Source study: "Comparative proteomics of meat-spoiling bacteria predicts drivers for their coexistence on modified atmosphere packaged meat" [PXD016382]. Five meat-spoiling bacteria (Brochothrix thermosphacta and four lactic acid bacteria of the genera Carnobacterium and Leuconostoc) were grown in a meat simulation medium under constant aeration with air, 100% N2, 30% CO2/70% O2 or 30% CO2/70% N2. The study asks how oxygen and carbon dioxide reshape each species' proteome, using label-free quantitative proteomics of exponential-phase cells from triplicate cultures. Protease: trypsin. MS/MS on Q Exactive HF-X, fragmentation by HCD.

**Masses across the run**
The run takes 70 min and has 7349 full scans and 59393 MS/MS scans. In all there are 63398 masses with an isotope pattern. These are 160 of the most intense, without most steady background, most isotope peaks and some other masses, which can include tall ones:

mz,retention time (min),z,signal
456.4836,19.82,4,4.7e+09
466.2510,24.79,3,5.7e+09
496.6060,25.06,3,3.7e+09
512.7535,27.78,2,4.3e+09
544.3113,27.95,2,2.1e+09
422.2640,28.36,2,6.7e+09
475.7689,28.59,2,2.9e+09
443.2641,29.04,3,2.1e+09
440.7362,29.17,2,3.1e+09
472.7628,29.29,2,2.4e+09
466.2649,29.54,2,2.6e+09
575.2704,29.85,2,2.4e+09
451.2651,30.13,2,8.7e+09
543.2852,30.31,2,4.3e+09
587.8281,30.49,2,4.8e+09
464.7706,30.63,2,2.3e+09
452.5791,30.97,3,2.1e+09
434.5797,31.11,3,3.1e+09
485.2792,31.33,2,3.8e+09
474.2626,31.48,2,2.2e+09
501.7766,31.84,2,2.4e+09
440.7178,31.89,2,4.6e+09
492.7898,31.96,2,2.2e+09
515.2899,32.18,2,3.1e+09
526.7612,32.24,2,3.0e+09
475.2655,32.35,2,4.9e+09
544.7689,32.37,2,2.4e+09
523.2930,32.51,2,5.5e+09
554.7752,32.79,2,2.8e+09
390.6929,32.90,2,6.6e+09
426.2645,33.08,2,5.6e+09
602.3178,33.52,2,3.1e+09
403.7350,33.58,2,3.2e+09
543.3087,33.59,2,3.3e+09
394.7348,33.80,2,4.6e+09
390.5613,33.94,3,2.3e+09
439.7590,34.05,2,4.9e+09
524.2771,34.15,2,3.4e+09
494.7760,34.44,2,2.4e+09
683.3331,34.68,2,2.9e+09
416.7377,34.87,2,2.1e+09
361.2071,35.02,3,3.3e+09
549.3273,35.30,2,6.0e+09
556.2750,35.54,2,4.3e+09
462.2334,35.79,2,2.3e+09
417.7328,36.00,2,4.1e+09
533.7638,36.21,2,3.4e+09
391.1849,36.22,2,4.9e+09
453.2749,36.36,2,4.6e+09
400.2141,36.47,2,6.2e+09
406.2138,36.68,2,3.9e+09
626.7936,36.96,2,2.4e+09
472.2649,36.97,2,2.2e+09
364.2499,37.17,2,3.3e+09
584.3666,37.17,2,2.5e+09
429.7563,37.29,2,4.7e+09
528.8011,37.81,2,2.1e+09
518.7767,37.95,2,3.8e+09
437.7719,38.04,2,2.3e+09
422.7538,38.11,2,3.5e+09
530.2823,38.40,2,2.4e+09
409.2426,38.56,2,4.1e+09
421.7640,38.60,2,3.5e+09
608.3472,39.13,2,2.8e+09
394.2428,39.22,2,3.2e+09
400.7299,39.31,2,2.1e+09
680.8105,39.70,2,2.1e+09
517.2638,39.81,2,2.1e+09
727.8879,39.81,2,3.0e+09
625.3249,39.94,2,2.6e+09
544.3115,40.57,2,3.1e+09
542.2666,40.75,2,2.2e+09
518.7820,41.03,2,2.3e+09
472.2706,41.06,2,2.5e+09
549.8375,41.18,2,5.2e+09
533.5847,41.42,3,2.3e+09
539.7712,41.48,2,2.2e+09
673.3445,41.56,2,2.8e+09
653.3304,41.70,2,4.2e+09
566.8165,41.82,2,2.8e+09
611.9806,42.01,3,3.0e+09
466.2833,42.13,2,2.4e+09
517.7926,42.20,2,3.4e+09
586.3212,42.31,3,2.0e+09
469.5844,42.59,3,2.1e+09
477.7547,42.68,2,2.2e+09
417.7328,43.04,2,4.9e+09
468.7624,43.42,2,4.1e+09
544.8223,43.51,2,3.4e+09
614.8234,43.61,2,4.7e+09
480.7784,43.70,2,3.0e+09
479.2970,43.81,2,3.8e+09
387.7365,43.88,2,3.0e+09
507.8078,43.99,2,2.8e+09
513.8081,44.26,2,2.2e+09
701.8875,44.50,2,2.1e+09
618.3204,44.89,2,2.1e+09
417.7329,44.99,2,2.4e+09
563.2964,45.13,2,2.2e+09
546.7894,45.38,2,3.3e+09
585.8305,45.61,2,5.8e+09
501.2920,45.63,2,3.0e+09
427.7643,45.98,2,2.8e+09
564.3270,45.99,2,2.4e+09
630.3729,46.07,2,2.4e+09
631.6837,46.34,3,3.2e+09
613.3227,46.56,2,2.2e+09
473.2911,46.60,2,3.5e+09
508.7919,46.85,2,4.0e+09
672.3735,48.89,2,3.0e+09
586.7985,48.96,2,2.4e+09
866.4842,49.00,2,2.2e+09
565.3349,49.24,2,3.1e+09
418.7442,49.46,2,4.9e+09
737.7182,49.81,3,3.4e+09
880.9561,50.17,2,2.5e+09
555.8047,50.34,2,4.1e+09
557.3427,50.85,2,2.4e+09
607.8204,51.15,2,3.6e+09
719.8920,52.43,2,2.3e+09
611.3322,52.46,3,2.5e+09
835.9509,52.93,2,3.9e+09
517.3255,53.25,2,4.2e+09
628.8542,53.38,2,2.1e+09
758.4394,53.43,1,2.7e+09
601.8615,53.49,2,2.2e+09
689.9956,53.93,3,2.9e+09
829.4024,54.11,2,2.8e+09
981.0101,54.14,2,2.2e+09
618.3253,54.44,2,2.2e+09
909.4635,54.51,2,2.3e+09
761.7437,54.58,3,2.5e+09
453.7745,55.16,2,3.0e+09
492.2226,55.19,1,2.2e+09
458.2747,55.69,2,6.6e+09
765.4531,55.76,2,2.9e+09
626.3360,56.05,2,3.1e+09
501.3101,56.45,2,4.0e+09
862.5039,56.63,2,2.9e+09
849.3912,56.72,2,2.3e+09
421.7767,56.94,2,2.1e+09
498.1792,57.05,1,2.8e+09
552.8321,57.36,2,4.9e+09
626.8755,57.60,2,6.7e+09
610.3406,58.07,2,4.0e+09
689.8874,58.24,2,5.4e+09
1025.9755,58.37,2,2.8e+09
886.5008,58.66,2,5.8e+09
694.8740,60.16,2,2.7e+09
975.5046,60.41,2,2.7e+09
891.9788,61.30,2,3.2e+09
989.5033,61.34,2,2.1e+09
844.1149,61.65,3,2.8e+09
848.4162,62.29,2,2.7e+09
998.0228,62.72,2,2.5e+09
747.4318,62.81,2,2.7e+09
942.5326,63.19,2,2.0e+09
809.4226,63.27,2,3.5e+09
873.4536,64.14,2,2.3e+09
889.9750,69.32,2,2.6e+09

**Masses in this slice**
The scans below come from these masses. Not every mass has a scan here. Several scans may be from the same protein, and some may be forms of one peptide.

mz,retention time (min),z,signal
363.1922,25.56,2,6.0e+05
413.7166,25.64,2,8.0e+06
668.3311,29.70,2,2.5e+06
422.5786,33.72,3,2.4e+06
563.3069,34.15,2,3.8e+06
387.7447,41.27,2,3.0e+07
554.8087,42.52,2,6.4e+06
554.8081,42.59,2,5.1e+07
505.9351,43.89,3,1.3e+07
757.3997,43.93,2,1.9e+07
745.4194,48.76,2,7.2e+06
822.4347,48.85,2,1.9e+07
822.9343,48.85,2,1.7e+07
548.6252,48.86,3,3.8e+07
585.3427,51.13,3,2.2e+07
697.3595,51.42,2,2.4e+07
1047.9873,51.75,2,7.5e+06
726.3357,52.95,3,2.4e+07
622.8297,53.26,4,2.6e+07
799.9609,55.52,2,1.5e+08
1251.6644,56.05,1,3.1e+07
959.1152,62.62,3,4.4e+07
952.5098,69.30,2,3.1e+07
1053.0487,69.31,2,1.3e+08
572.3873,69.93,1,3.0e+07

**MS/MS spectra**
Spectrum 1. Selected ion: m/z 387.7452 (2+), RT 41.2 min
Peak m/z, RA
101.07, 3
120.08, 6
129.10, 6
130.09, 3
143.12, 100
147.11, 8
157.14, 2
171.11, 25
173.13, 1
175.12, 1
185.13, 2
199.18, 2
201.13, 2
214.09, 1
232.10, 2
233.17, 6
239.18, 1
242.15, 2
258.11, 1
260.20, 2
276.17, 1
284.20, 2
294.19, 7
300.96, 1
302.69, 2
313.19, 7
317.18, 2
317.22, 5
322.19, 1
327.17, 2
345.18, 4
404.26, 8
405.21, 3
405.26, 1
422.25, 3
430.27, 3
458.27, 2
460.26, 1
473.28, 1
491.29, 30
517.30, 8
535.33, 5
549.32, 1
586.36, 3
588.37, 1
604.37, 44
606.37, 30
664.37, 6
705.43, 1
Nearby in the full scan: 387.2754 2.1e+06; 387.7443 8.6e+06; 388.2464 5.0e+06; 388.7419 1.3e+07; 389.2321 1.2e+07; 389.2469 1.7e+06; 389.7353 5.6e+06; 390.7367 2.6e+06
Ions assigned: 147.11 = y1 +K; 260.20 = y2 +L; 317.22 = y3 +G; 404.26 = y4 +S; 491.29 = y5 +S; 604.37 = y6 +L; 302.69 = y6++; 171.11 = b2 +GL; 284.20 = b3 +L; 458.27 = b5 +SS; 129.10 = y1-H2O; 130.09 = y1-NH3; 473.28 = y5-H2O; 586.36 = y6-H2O; 143.12 = a2; 430.27 = a5; 173.13 = int. LS-CO; 201.13 = int. LS; 214.09 = int. SSG-H2O; 232.10 = int. SSG; 345.18 = int. LSSG
Suggested sequence: GLLSSGLK
Est. probability: 0.99

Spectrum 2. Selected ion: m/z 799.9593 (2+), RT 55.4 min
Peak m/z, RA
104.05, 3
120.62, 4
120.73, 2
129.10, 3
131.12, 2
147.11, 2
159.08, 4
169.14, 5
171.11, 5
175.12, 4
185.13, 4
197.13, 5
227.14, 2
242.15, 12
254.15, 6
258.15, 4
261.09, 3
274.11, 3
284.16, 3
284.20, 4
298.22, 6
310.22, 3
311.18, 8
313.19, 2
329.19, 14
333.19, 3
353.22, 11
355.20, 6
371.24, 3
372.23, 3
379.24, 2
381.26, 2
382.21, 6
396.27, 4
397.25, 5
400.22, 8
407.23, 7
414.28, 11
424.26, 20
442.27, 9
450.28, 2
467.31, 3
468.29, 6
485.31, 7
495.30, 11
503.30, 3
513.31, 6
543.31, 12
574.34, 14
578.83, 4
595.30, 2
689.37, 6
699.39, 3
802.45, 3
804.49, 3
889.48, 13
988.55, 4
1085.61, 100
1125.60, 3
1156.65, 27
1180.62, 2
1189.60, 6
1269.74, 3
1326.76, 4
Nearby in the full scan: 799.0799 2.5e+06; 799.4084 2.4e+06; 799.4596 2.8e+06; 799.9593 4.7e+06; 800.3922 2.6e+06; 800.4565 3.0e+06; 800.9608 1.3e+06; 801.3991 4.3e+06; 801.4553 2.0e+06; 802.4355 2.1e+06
Ions assigned: 175.12 = y1 +R; 333.19 = y3 +SA; 503.30 = y5 +GL; 574.34 = y6 +A; 689.37 = y7 +D; 802.45 = y8 +L; 889.48 = y9 +S; 988.55 = y10 +V; 1085.61 = y11 +P; 543.31 = y11++; 1156.65 = y12 +A; 578.83 = y12++; 1269.74 = y13 +L; 1326.76 = y14 +G; 159.08 = b2 +AS; 329.19 = b4 +LG; 442.27 = b5 +L; 513.31 = b6 +A; 254.15 = b3-H2O; 311.18 = b4-H2O; 424.26 = b5-H2O; 495.30 = b6-H2O; 414.28 = a5; 485.31 = a6; 169.14 = int. PV-CO; 171.11 = int. LG; 185.13 = int. LA; 197.13 = int. PV; 242.15 = int. GLA; 258.15 = int. SLG; 284.16 = int. PVS; 284.20 = int. LGL; 371.24 = int. SLGL; 397.25 = int. PVSL
Suggested sequence: ASLGLAPVSLDAGLSAR at M+1
Est. probability: 0.99

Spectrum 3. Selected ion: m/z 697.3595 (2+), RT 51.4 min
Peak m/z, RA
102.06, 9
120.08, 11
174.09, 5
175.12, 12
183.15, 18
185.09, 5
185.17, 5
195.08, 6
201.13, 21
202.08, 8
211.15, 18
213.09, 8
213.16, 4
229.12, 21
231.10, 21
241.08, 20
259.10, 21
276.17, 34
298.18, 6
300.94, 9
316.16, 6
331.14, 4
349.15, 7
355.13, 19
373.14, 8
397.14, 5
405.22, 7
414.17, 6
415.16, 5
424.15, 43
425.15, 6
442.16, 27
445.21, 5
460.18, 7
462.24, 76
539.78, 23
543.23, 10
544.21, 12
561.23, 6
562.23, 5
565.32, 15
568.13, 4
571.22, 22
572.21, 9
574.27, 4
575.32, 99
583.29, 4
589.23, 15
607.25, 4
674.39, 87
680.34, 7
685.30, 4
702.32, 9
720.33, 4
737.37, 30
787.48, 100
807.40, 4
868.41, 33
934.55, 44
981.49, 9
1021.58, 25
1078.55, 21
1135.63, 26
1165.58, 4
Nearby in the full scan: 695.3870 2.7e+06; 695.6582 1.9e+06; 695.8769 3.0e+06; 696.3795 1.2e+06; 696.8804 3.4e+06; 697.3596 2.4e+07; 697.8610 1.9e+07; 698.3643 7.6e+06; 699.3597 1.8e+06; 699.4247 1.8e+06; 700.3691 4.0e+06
Ions assigned: 175.12 = y1 +R; 276.17 = y2 +T; 405.22 = y3 +E; 462.24 = y4 +G; 575.32 = y5 +L; 674.39 = y6 +V; 787.48 = y7 +L; 934.55 = y8 +F; 1021.58 = y9 +S; 1135.63 = y10 +N; 259.10 = b2 +EE; 373.14 = b3 +N; 607.25 = b5 +SF; 720.33 = b6 +L; 445.21 = y4-NH3; 241.08 = b2-H2O; 355.13 = b3-H2O; 442.16 = b4-H2O; 589.23 = b5-H2O; 702.32 = b6-H2O; 102.06 = a1; 231.10 = a2; 174.09 = int. NS-CO; 185.17 = int. LV-CO; 202.08 = int. NS; 213.16 = int. LV; 349.15 = int. NSF; 120.08 = immonium F
Suggested sequence: EENSFLVLGETR
Est. probability: 0.99

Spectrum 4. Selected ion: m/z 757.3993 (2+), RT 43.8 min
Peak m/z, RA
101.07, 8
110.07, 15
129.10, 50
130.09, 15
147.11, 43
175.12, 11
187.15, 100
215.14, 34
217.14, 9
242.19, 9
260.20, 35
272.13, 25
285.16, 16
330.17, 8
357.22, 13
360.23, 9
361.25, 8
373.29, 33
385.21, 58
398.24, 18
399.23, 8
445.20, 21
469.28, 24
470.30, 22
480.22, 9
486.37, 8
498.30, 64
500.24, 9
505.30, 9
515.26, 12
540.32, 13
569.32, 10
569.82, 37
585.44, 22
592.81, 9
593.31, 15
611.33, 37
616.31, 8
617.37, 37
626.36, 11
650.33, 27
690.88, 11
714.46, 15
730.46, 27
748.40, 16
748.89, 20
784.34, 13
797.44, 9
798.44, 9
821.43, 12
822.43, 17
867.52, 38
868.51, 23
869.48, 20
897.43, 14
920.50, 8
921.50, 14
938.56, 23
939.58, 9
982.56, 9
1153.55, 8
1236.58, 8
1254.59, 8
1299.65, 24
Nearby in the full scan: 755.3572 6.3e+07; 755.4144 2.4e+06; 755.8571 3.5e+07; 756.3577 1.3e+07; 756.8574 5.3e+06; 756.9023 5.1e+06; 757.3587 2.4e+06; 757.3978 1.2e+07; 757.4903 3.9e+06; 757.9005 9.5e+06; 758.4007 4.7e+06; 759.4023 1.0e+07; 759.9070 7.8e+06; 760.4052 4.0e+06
Ions assigned: 147.11 = y1 +K; 260.20 = y2 +I; 361.25 = y3 +T; 617.37 = y6 +GQA; 730.46 = y7 +L; 867.52 = y8 +H; 938.56 = y9 +A; 592.81 = y11++ +DM; 1299.65 = y12 +D; 650.33 = y12++; 215.14 = b2 +TI; 330.17 = b3 +D; 445.20 = b4 +D; 784.34 = b7 +MAH; 897.43 = b8 +L; 1153.55 = b11 +GQA; 1254.59 = b12 +T; 129.10 = y1-H2O; 130.09 = y1-NH3; 242.19 = y2-H2O; 357.22 = y7-NH3++; 1236.58 = b12-H2O; 187.15 = a2; 748.40 = prec-H2O++; 748.89 = prec-NH3++; 101.07 = immonium Q; 110.07 = immonium H
Suggested sequence: TIDDMAHLGQATIK
Est. probability: 0.60
Runners-up: TIDDMAHIGQATIK, probability 0.35
The I/L forms fit the peaks equally well.

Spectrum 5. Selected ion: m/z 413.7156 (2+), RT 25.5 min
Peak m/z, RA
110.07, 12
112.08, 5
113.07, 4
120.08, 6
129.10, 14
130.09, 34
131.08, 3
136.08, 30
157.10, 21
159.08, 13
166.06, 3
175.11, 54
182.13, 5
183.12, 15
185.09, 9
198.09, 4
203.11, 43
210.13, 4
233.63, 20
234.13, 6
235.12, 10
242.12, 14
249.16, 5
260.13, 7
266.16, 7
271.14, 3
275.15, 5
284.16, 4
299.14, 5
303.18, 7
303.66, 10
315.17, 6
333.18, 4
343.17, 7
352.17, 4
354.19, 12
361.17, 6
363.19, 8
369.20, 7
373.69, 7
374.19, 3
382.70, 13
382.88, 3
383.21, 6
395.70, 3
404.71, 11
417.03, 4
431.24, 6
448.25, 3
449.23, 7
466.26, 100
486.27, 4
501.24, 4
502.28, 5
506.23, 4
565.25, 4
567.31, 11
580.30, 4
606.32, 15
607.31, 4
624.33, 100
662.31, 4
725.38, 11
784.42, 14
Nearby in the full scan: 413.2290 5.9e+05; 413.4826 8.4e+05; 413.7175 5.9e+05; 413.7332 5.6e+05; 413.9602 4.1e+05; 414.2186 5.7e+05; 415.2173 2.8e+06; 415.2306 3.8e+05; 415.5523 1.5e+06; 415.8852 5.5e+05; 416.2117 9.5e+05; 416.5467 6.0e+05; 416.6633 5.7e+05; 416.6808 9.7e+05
Ions assigned: 369.20 = y3 +GHR; 466.26 = y4 +P; 233.63 = y4++; 567.31 = y5 +T; 284.16 = y5++; 624.33 = y6 +G; 725.38 = y7 +T; 363.19 = y7++; 203.11 = b2 +TT; 260.13 = b3 +G; 361.17 = b4 +T; 352.17 = y3-NH3; 448.25 = y4-H2O; 449.23 = y4-NH3; 275.15 = y5-H2O++; 606.32 = y6-H2O; 607.31 = y6-NH3; 303.66 = y6-H2O++; 354.19 = y7-H2O++; 185.09 = b2-H2O; 242.12 = b3-H2O; 343.17 = b4-H2O; 175.11 = a2; 333.18 = a4; 404.71 = prec-H2O++; 131.08 = int. TG-CO; 159.08 = int. TG; 110.07 = immonium H
Suggested sequence: TTGTPGHR
Est. probability: 0.98

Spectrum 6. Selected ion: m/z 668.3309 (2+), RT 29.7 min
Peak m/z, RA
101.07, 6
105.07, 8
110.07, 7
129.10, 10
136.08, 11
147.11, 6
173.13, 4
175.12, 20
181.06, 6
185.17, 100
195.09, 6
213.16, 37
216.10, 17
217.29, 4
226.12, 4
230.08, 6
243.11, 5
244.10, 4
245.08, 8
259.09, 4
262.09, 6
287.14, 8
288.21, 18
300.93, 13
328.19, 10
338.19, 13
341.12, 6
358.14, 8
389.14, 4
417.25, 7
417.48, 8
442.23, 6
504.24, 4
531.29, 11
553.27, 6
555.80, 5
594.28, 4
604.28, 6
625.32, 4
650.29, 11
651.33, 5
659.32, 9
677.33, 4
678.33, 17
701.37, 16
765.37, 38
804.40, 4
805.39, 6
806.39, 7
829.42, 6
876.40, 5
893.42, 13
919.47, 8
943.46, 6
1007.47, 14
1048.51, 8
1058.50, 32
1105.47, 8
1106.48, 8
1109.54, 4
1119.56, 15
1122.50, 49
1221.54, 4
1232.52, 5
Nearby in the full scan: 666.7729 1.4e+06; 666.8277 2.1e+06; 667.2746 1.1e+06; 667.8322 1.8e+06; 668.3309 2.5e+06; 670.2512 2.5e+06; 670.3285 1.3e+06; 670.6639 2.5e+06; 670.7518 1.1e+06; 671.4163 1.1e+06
Ions assigned: none
Suggested sequence: no peptide assigned

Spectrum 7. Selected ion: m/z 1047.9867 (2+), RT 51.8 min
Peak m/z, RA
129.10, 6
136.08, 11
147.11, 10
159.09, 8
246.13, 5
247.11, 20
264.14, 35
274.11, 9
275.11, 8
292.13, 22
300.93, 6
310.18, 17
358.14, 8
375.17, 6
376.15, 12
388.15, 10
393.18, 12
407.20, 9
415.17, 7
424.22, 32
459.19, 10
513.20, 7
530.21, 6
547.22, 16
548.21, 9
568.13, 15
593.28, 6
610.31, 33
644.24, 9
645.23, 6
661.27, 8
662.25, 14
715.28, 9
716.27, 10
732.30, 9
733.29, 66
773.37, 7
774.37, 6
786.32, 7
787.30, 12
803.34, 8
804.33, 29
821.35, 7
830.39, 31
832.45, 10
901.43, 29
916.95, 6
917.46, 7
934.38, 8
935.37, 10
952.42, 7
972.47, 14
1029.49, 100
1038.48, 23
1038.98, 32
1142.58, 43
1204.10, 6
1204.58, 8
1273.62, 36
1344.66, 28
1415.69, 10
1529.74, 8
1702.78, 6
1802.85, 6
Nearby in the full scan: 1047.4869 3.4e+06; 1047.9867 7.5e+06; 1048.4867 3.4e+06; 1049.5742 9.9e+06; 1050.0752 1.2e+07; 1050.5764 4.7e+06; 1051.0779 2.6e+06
Ions assigned: 147.11 = y1 +K; 310.18 = y2 +Y; 424.22 = y3 +N; 610.31 = y4 +W; 773.37 = y5 +Y; 830.39 = y6 +G; 901.43 = y7 +A; 972.47 = y8 +A; 1029.49 = y9 +G; 1142.58 = y10 +I; 1273.62 = y11 +M; 1344.66 = y12 +A; 1415.69 = y13 +A; 1529.74 = y14 +N; 1802.85 = y17 +TGD; 292.13 = b2 +QY; 393.18 = b3 +T; 821.35 = b8; 129.10 = y1-H2O; 407.20 = y3-NH3; 593.28 = y4-NH3; 275.11 = b2-NH3; 375.17 = b3-H2O; 376.15 = b3-NH3; 547.22 = b5-H2O; 548.21 = b5-NH3; 661.27 = b6-H2O; 662.25 = b6-NH3; 732.30 = b7-H2O; 733.29 = b7-NH3; 803.34 = b8-H2O; 804.33 = b8-NH3; 934.38 = b9-H2O; 935.37 = b9-NH3; 264.14 = a2; 1038.48 = prec-H2O++; 1038.98 = prec-NH3++; 274.11 = int. TGD; 358.14 = int. GDNA; 388.15 = int. TGDN; 136.08 = immonium Y; 159.09 = immonium W
Suggested sequence: QYTGDNAAMIGAAGYWNYK at M+1
Est. probability: 0.99

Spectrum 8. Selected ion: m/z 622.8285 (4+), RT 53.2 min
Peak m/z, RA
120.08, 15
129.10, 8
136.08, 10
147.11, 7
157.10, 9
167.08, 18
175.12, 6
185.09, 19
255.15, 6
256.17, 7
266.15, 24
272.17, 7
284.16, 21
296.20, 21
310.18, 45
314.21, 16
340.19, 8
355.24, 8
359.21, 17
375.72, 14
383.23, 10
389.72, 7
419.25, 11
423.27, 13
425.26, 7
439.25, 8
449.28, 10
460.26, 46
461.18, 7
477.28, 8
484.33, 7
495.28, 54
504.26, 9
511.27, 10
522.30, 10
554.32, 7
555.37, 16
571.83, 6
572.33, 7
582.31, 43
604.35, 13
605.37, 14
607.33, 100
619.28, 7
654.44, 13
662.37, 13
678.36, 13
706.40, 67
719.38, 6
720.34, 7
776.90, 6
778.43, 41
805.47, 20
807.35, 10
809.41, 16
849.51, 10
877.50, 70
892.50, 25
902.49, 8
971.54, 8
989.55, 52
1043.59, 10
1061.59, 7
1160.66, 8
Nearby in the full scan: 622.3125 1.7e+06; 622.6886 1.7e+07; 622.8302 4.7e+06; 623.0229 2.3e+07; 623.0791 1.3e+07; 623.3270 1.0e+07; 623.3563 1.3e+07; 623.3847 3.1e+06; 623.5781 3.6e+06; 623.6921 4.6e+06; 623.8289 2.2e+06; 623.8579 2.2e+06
Ions assigned: 147.11 = y1 +K; 604.35 = y6; 662.37 = y13++; 719.38 = y14++ +N; 678.36 = b7; 809.41 = b8 +M; 129.10 = y1-H2O; 120.08 = immonium F
Suggested sequence: VAHALADMIENPDATHVVPGVFGK
Est. probability: 0.90
Probably co-isolated: APIHYPVVPSVVFTSPR (3+), giving 175.12 = y1; 272.17 = y2; 359.21 = y3; 419.25 = b4; 460.26 = y4; 582.31 = b5; 607.33 = y5; 706.40 = y6; 778.43 = b7; 805.47 = y7; 877.50 = b8; 892.50 = y8; 989.55 = y9; 1061.59 = b10; 1160.66 = b11

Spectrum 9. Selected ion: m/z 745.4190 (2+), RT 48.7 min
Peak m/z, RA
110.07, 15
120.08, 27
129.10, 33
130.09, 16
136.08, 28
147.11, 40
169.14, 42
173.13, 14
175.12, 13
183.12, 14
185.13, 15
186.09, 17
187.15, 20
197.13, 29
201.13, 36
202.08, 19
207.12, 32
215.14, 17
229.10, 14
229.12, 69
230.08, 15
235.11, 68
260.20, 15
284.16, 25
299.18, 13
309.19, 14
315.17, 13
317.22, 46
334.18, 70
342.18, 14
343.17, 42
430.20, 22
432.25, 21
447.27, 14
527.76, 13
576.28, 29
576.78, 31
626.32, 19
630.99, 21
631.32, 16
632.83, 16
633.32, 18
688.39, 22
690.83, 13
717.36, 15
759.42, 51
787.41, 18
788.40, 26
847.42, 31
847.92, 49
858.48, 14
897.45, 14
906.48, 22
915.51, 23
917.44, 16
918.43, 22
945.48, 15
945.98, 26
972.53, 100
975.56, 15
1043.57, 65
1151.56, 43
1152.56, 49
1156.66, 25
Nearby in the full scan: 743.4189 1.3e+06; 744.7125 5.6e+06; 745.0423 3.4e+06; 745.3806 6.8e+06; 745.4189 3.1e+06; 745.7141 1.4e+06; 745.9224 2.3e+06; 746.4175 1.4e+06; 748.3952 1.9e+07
Ions assigned: 175.12 = y1 +R; 688.39 = y6; 759.42 = y7 +A; 915.51 = y9 +GV; 972.53 = y10 +G; 1043.57 = y11 +A; 1156.66 = y12 +L; 235.11 = b2 +SF; 334.18 = b3 +V; 447.27 = b4 +L; 207.12 = a2; 186.09 = int. AGG; 299.18 = int. LAGG; 120.08 = immonium F
Suggested sequence: SFVLAGGVAANSQLR
Est. probability: 0.99

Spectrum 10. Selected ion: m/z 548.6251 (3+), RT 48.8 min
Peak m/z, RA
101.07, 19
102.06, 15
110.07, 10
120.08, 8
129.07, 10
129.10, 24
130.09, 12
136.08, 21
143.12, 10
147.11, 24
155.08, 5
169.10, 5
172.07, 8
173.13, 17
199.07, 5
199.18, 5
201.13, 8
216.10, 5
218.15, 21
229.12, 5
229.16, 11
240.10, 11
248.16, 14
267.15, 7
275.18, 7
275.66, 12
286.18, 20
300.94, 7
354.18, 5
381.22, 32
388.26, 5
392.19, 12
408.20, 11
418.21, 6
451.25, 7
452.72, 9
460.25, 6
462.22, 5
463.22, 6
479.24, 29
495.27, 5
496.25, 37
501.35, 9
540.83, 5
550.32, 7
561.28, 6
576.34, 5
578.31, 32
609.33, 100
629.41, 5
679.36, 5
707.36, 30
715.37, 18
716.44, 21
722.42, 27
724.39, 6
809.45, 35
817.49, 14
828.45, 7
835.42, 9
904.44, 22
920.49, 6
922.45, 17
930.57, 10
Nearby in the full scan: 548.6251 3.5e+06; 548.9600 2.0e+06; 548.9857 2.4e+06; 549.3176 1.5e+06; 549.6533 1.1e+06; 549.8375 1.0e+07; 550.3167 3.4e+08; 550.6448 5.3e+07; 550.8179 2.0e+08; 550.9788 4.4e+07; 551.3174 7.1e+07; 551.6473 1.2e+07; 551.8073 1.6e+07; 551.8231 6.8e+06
Ions assigned: 147.11 = y1 +K; 218.15 = y2 +A; 381.22 = y3 +Y; 496.25 = y4 +D; 609.33 = y5 +L; 722.42 = y6 +I; 809.45 = y7 +S; 172.07 = b2 +GN; 408.20 = b4 +VH; 479.24 = b5 +A; 578.31 = b6 +V; 707.36 = b7 +E; 354.18 = b7++; 835.42 = b8 +Q; 418.21 = b8++; 922.45 = b9 +S; 129.10 = y1-H2O; 130.09 = y1-NH3; 201.13 = y2-NH3; 920.49 = y8-NH3; 460.25 = y8-H2O++; 462.22 = b5-NH3; 561.28 = b6-NH3; 904.44 = b9-H2O; 452.72 = b9-H2O++; 451.25 = a5; 679.36 = a7; 216.10 = int. QS; 229.12 = int. VE; 392.19 = int. LDY; 463.22 = int. LDYA; 101.07 = immonium Q; 102.06 = immonium E; 110.07 = immonium H; 136.08 = immonium Y
Suggested sequence: GNVHAVEQSILDYAK
Est. probability: 0.99
Probably co-isolated: KQELSELTSQLQLK (3+), giving 388.26 = y3; 501.35 = y4; 629.41 = y5; 715.37 = b6; 716.44 = y6; 817.49 = y7; 930.57 = y8

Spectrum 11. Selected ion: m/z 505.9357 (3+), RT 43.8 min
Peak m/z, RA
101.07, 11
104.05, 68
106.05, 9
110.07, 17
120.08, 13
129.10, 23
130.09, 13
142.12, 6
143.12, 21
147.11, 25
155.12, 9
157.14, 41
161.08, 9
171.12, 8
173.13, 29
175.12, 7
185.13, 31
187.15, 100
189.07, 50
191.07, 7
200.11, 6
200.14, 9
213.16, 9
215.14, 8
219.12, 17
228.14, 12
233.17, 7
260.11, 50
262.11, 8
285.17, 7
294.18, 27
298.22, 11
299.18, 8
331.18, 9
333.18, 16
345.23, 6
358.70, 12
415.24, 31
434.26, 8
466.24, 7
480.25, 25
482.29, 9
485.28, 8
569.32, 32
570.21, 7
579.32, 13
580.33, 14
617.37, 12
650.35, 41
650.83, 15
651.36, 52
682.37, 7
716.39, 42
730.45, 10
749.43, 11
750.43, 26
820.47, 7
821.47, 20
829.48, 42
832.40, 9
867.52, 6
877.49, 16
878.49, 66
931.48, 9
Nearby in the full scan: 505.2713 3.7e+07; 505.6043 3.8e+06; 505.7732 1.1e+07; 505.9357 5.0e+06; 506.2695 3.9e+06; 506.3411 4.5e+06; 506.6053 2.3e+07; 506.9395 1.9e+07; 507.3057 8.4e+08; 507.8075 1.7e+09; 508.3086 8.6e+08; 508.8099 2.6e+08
Ions assigned: 147.11 = y1 +K; 617.37 = y6; 730.45 = y7 +L; 867.52 = y8 +H; 434.26 = y8++; 215.14 = b2 +TI; 129.10 = y1-H2O; 130.09 = y1-NH3; 187.15 = a2; 299.18 = int. LGQ; 101.07 = immonium Q; 104.05 = immonium M; 110.07 = immonium H
Suggested sequence: TIDDMAHLGQATIK at M+2
Est. probability: 0.60
Runners-up: TIDDMAHIGQATIK at M+2, probability 0.25
The I/L forms fit the peaks equally well.

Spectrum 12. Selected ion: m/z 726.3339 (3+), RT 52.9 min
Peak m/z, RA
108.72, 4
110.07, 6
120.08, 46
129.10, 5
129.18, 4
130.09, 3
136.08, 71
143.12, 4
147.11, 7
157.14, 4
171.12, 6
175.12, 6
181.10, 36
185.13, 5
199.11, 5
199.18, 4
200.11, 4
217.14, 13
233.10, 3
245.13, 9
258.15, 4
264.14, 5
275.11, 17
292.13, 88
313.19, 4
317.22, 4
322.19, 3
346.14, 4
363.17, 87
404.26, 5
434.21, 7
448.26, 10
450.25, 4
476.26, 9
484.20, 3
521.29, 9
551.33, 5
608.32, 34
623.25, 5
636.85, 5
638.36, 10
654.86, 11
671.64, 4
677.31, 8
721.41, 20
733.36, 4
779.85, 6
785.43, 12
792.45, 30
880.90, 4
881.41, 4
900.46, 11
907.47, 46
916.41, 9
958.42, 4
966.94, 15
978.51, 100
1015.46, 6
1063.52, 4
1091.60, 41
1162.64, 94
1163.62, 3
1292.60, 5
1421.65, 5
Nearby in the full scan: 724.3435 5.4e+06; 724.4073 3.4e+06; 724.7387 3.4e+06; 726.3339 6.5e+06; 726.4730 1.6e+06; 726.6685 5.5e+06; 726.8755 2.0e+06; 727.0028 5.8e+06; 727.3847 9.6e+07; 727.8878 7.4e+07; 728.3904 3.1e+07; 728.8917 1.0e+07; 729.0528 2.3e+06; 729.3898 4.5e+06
Ions assigned: 147.11 = y1 +K; 317.22 = y3 +GL; 404.26 = y4 +S; 551.33 = y5 +F; 638.36 = y6 +S; 785.43 = y7 +F; 900.46 = y8 +D; 1063.52 = y9 +Y; 1292.60 = y11 +DN; 1421.65 = y12 +E; 779.85 = y13++ +H; 880.90 = y15++ +MA; 916.41 = y16++ +A; 966.94 = y17++ +T; 1015.46 = y18++ +P; 677.31 = y18+++; 245.13 = b2 +FP; 129.10 = y1-H2O; 130.09 = y1-NH3; 958.42 = y17-NH3++; 217.14 = a2; 258.15 = int. SGL; 292.13 = int. FSG; 110.07 = immonium H; 120.08 = immonium F; 136.08 = immonium Y
Suggested sequence: FPTAMAHEDNYDFSFSGLK
Est. probability: 0.99

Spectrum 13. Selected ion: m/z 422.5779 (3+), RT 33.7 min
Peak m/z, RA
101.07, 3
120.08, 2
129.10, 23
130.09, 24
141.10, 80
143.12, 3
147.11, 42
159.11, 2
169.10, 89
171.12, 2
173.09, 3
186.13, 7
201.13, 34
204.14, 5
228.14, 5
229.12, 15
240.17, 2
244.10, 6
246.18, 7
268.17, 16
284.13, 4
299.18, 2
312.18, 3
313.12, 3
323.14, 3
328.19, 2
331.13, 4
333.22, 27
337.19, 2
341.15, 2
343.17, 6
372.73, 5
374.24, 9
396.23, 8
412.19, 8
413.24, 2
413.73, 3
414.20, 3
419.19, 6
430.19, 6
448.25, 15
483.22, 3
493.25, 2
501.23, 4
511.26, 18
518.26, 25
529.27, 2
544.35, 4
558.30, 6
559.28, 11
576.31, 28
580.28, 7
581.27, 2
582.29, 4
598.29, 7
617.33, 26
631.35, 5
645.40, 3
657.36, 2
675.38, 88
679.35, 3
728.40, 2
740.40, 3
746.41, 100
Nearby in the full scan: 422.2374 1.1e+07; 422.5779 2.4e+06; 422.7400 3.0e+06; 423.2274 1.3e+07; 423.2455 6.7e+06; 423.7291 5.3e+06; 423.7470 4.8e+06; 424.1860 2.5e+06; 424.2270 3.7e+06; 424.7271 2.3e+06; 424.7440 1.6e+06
Ions assigned: none
Suggested sequence: unknown

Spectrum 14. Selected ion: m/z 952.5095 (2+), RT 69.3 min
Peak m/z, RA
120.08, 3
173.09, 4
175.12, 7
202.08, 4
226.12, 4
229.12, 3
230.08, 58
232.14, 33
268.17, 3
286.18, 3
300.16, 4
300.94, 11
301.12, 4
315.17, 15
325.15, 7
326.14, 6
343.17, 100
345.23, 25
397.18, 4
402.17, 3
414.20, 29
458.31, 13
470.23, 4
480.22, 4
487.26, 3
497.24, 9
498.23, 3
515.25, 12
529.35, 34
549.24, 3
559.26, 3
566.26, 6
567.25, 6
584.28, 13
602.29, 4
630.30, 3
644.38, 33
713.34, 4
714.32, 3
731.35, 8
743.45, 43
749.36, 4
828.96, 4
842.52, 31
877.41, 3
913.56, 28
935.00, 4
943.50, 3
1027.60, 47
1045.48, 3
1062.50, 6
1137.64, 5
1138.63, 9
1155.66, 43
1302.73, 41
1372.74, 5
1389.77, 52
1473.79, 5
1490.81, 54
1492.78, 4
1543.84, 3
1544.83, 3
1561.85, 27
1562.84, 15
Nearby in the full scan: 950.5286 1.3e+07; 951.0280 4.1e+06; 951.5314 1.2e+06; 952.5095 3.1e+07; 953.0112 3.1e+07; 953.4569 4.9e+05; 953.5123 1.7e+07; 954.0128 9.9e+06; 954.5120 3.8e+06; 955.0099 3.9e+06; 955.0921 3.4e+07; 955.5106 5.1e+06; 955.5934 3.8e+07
Ions assigned: 175.12 = y1 +R; 232.14 = y2 +G; 345.23 = y3 +L; 458.31 = y4 +L; 529.35 = y5 +A; 644.38 = y6 +D; 743.45 = y7 +V; 842.52 = y8 +V; 913.56 = y9 +A; 1027.60 = y10 +N; 1155.66 = y11 +Q; 1302.73 = y12 +F; 1389.77 = y13 +S; 1490.81 = y14 +T; 1561.85 = y15 +A; 230.08 = b2 +ND; 343.17 = b3 +L; 414.20 = b4 +A; 515.25 = b5 +T; 602.29 = b6 +S; 749.36 = b7 +F; 877.41 = b8 +Q; 1062.50 = b10 +NA; 1138.63 = y11-NH3; 1372.74 = y13-NH3; 1473.79 = y14-NH3; 1543.84 = y15-H2O; 1544.83 = y15-NH3; 828.96 = y16-H2O++; 325.15 = b3-H2O; 326.14 = b3-NH3; 397.18 = b4-NH3; 497.24 = b5-H2O; 498.23 = b5-NH3; 584.28 = b6-H2O; 731.35 = b7-H2O; 1045.48 = b10-NH3; 202.08 = a2; 315.17 = a3; 487.26 = a5; 943.50 = prec-H2O++; 173.09 = int. AT; 229.12 = int. DL; 268.17 = int. LAT-H2O; 286.18 = int. LAT; 300.16 = int. DLA; 120.08 = immonium F
Suggested sequence: NDLATSFQNAVVDALLGR
Est. probability: 0.99

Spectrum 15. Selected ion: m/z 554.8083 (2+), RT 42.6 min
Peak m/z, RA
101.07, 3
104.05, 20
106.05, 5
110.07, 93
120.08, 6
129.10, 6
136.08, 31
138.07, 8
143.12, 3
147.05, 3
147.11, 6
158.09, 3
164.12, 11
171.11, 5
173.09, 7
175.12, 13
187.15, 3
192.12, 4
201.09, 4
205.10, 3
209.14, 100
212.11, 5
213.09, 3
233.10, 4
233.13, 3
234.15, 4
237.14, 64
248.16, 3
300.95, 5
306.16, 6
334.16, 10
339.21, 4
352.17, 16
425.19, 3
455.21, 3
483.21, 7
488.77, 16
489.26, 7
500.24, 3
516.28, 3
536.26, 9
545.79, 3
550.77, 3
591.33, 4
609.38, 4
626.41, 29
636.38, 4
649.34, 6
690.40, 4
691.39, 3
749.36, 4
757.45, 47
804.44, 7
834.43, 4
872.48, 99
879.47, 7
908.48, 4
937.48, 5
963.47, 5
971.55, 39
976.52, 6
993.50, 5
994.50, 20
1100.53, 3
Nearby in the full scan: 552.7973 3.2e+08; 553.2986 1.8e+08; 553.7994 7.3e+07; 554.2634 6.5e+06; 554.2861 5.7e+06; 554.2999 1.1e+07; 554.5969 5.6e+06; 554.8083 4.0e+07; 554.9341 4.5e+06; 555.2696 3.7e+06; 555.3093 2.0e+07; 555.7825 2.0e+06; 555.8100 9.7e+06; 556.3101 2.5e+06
Ions assigned: 175.12 = y1 +R; 626.41 = y5; 757.45 = y6 +M; 872.48 = y7 +D; 971.55 = y8 +V; 237.14 = b2 +HV; 352.17 = b3 +D; 483.21 = b4 +M; 158.09 = y1-NH3; 609.38 = y5-NH3; 334.16 = b3-H2O; 209.14 = a2; 455.21 = a4; 339.21 = int. PLQ; 101.07 = immonium Q; 104.05 = immonium M; 110.07 = immonium H
Suggested sequence: HVDMPLQIR
Est. probability: 0.99
Probably co-isolated: YPNWHEGQLTEMR (3+), giving 306.16 = y2; 536.26 = y4; 649.34 = y5; 963.47 = y8; 1100.53 = y9

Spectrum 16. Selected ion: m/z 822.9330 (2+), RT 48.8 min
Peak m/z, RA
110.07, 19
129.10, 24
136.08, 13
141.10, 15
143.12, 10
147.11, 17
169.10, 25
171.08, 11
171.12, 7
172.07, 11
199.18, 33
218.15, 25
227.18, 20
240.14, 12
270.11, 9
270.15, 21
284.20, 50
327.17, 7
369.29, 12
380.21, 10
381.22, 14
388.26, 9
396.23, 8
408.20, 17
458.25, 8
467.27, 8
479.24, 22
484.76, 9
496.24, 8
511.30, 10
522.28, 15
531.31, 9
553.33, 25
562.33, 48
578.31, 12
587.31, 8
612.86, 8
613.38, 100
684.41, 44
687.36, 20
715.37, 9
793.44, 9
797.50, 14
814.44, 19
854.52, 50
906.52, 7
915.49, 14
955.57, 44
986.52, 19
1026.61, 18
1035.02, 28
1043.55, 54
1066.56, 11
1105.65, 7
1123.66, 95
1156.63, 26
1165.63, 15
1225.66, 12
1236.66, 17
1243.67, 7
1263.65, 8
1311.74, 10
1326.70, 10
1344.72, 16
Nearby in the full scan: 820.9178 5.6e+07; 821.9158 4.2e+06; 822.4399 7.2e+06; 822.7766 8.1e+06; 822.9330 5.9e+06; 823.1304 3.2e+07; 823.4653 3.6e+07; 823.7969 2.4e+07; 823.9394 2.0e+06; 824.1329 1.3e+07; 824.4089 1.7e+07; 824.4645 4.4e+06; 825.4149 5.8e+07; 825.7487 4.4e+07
Ions assigned: 147.11 = y1 +K; 218.15 = y2 +A; 381.22 = y3 +Y; 496.24 = y4 +D; 1066.56 = y9; 1165.63 = y10 +V; 1236.66 = y11 +A; 687.36 = y12++ +H; 172.07 = b2 +GN; 408.20 = b4 +VH; 479.24 = b5 +A; 578.31 = b6 +V; 1263.65 = b12; 129.10 = y1-H2O; 380.21 = a4; 110.07 = immonium H; 136.08 = immonium Y
Suggested sequence: GNVHAVEQSILDYAK at M+1
Est. probability: 0.99

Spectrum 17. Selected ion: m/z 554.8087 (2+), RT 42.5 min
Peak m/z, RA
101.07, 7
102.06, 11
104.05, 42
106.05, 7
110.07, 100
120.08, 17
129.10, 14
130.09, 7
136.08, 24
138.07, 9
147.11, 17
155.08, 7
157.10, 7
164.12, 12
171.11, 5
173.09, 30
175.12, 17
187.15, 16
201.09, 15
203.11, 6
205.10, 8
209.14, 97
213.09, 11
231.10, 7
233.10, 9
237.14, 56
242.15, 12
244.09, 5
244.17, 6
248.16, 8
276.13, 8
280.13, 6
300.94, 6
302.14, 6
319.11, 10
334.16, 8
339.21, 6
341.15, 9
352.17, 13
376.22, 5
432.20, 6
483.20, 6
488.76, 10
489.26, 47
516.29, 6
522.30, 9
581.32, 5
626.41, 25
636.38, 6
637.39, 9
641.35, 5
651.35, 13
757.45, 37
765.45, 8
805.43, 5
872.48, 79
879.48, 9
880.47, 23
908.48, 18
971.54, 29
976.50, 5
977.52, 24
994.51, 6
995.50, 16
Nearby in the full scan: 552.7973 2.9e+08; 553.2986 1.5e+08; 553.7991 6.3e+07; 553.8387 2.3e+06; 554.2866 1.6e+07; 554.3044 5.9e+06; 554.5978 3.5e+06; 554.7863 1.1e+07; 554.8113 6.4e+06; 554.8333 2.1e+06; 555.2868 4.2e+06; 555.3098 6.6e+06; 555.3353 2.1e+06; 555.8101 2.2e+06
Same precursor as scan 15 and at about the same time. Recurring here: that scan's b2, b3, b4, y1, y5, y6, y7 and y8.
Ions assigned: 175.12 = y1 +R; 626.41 = y5; 757.45 = y6 +M; 872.48 = y7 +D; 971.54 = y8 +V; 237.14 = b2 +HV; 352.17 = b3 +D; 483.20 = b4 +M; 334.16 = b3-H2O; 209.14 = a2; 242.15 = int. LQ; 339.21 = int. PLQ; 101.07 = immonium Q; 104.05 = immonium M; 110.07 = immonium H
Suggested sequence: HVDMPLQIR
Est. probability: 0.99

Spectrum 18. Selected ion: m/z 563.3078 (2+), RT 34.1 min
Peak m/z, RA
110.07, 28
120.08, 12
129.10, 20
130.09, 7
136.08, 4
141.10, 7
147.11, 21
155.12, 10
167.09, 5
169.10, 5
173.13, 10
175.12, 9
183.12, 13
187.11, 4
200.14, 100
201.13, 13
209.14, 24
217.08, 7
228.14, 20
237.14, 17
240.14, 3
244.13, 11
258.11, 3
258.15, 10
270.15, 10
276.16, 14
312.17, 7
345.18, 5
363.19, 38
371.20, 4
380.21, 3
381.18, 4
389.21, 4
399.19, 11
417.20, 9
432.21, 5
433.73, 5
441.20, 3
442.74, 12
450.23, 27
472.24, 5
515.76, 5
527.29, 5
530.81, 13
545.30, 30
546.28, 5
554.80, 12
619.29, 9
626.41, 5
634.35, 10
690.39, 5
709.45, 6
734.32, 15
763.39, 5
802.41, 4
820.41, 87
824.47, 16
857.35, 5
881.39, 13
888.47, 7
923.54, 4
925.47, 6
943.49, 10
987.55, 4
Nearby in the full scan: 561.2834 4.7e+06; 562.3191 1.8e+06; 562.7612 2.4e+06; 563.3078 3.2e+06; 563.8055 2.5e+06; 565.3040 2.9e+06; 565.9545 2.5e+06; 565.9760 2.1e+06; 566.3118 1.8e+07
Ions assigned: 175.12 = y1 +R; 626.41 = y5; 888.47 = y7 +DM[Oxidation]; 987.55 = y8 +V; 237.14 = b2 +HV; 709.45 = y6-CH4SO; 824.47 = y7-CH4SO; 923.54 = y8-CH4SO; 209.14 = a2; 530.81 = prec-CH4SO++; 110.07 = immonium H
Suggested sequence: HVDM[Oxidation]PLQIR at M+1
Est. probability: 0.55

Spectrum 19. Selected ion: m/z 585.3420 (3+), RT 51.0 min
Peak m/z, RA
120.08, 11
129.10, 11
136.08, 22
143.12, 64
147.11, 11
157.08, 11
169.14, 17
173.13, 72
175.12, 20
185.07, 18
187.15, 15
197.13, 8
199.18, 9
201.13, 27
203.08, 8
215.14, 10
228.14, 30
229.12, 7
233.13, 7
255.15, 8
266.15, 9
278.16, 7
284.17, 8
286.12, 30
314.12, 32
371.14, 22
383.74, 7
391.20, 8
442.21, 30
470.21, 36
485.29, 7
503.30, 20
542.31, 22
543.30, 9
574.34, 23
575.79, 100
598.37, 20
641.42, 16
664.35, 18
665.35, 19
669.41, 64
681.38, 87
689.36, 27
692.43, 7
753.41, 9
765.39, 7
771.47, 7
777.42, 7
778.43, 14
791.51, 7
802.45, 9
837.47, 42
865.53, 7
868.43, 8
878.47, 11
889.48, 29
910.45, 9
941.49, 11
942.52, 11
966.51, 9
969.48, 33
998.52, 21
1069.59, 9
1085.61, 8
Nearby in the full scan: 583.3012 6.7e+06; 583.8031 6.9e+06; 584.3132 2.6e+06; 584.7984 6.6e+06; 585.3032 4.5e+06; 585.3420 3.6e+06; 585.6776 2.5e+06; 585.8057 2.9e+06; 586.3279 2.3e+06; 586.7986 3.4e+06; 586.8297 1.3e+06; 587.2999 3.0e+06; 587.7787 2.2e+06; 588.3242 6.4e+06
Ions assigned: 175.12 = y1 +R; 503.30 = y5; 574.34 = y6 +A; 689.36 = y7 +D; 802.45 = y8 +L; 889.48 = y9 +S; 1085.61 = y11 +PV; 543.30 = y11++; 485.29 = b5; 598.37 = b6 +L; 669.41 = b7 +A; 383.74 = b8++ +P; 865.53 = b9 +V; 641.42 = a7
Suggested sequence: RASLGLAPVSLDAGLSAR
Est. probability: 0.99

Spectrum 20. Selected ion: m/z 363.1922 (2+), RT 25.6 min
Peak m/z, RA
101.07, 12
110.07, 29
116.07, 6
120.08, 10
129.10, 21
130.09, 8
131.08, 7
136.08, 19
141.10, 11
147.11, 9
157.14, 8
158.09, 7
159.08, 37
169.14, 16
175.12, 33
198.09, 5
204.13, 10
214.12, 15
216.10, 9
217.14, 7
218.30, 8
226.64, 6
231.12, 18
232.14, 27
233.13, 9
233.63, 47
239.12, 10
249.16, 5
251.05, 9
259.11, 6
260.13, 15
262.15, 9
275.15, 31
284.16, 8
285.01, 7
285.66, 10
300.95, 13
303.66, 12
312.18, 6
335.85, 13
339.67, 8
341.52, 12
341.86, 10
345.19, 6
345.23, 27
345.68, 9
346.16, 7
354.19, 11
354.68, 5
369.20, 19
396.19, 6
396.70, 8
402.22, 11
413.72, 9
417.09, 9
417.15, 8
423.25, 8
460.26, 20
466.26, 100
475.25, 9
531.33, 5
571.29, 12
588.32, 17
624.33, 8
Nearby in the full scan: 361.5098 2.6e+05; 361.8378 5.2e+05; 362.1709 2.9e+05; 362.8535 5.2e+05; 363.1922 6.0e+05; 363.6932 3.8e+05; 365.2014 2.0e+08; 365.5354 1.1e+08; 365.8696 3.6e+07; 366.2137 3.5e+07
Compared with scan 5, this peptide measures about 101.05 Da lighter. Recurring here: that scan's y3, y4, y4++, y5++ and y6. Moved by the same mass: scan 5's b3 to 159.08 (b2 here), b4 to 260.13 (b3 here).
Ions assigned: 175.12 = y1 +R; 312.18 = y2 +H; 369.20 = y3 +G; 466.26 = y4 +P; 233.63 = y4++; 284.16 = y5++ +T; 624.33 = y6 +G; 159.08 = b2 +TG; 260.13 = b3 +T; 158.09 = y1-NH3; 275.15 = y5-H2O++; 303.66 = y6-H2O++; 396.19 = b5-H2O; 131.08 = a2; 354.19 = prec-H2O++; 354.68 = prec-NH3++; 110.07 = immonium H
Suggested sequence: TGTPGHR
Est. probability: 0.99

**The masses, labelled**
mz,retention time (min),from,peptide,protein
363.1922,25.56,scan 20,TGTPGHR,Flagellar hook-length control protein FliK (A0ABM9V3K4)
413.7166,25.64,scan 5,TTGTPGHR,Flagellar hook-length control protein FliK (A0ABM9V3K4)
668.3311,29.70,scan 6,unknown,-
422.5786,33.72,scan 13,unknown,-
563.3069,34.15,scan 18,HVDM[Oxidation]PLQIR at M+1 (uncertain),"NADP-dependent malic enzyme (A0A9Q3XUA9), if the peptide is right"
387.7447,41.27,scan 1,GLLSSGLK,NADP-dependent malic enzyme (A0A9Q3XUA9)
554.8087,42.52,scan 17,HVDMPLQIR,NADP-dependent malic enzyme (A0A9Q3XUA9)
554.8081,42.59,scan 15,HVDMPLQIR,NADP-dependent malic enzyme (A0A9Q3XUA9)
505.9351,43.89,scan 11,TIDDMAHLGQATIK at M+2 (I or L uncertain),tsaD
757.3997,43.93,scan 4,TIDDMAHLGQATIK (I or L uncertain),tsaD
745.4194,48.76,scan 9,SFVLAGGVAANSQLR,tsaD
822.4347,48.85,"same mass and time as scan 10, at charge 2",GNVHAVEQSILDYAK,NADP-dependent malic enzyme (A0A9Q3XUA9)
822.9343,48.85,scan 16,GNVHAVEQSILDYAK at M+1,NADP-dependent malic enzyme (A0A9Q3XUA9)
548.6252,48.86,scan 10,GNVHAVEQSILDYAK,NADP-dependent malic enzyme (A0A9Q3XUA9)
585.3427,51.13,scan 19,RASLGLAPVSLDAGLSAR,Flagellar hook-length control protein FliK (A0ABM9V3K4)
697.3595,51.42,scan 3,EENSFLVLGETR,tsaD
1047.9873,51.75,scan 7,QYTGDNAAMIGAAGYWNYK at M+1,tsaD
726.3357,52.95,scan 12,FPTAMAHEDNYDFSFSGLK,tsaD
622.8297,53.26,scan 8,VAHALADMIENPDATHVVPGVFGK,NADP-dependent malic enzyme (A0A9Q3XUA9)
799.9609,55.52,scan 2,ASLGLAPVSLDAGLSAR at M+1,Flagellar hook-length control protein FliK (A0ABM9V3K4)
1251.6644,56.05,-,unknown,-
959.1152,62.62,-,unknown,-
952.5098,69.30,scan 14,NDLATSFQNAVVDALLGR,tsaD
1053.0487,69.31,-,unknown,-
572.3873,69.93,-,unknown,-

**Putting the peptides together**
- Scans 1, 8, 10, 15, 16 and 17: 4 peptides of NADP-dependent malic enzyme (KIJ12_05630, A0A9Q3XUA9). These scans cover residues 325-380 of its 385 residues. Scan 18 may belong here too.
- Scans 2, 5, 19 and 20: 4 peptides of Flagellar hook-length control protein FliK (C122C_0759, A0ABM9V3K4). These scans cover residues 5-22 and 69-76 of its 105 residues.
- Scans 3, 4, 7, 9, 11, 12 and 14: 6 peptides of tRNA N6-adenosine threonylcarbamoyltransferase (tsaD, A0A9Q3SWW3). These scans cover residues 147-158, 182-214, 234-251, 263-277 and 298-316 of its 338 residues.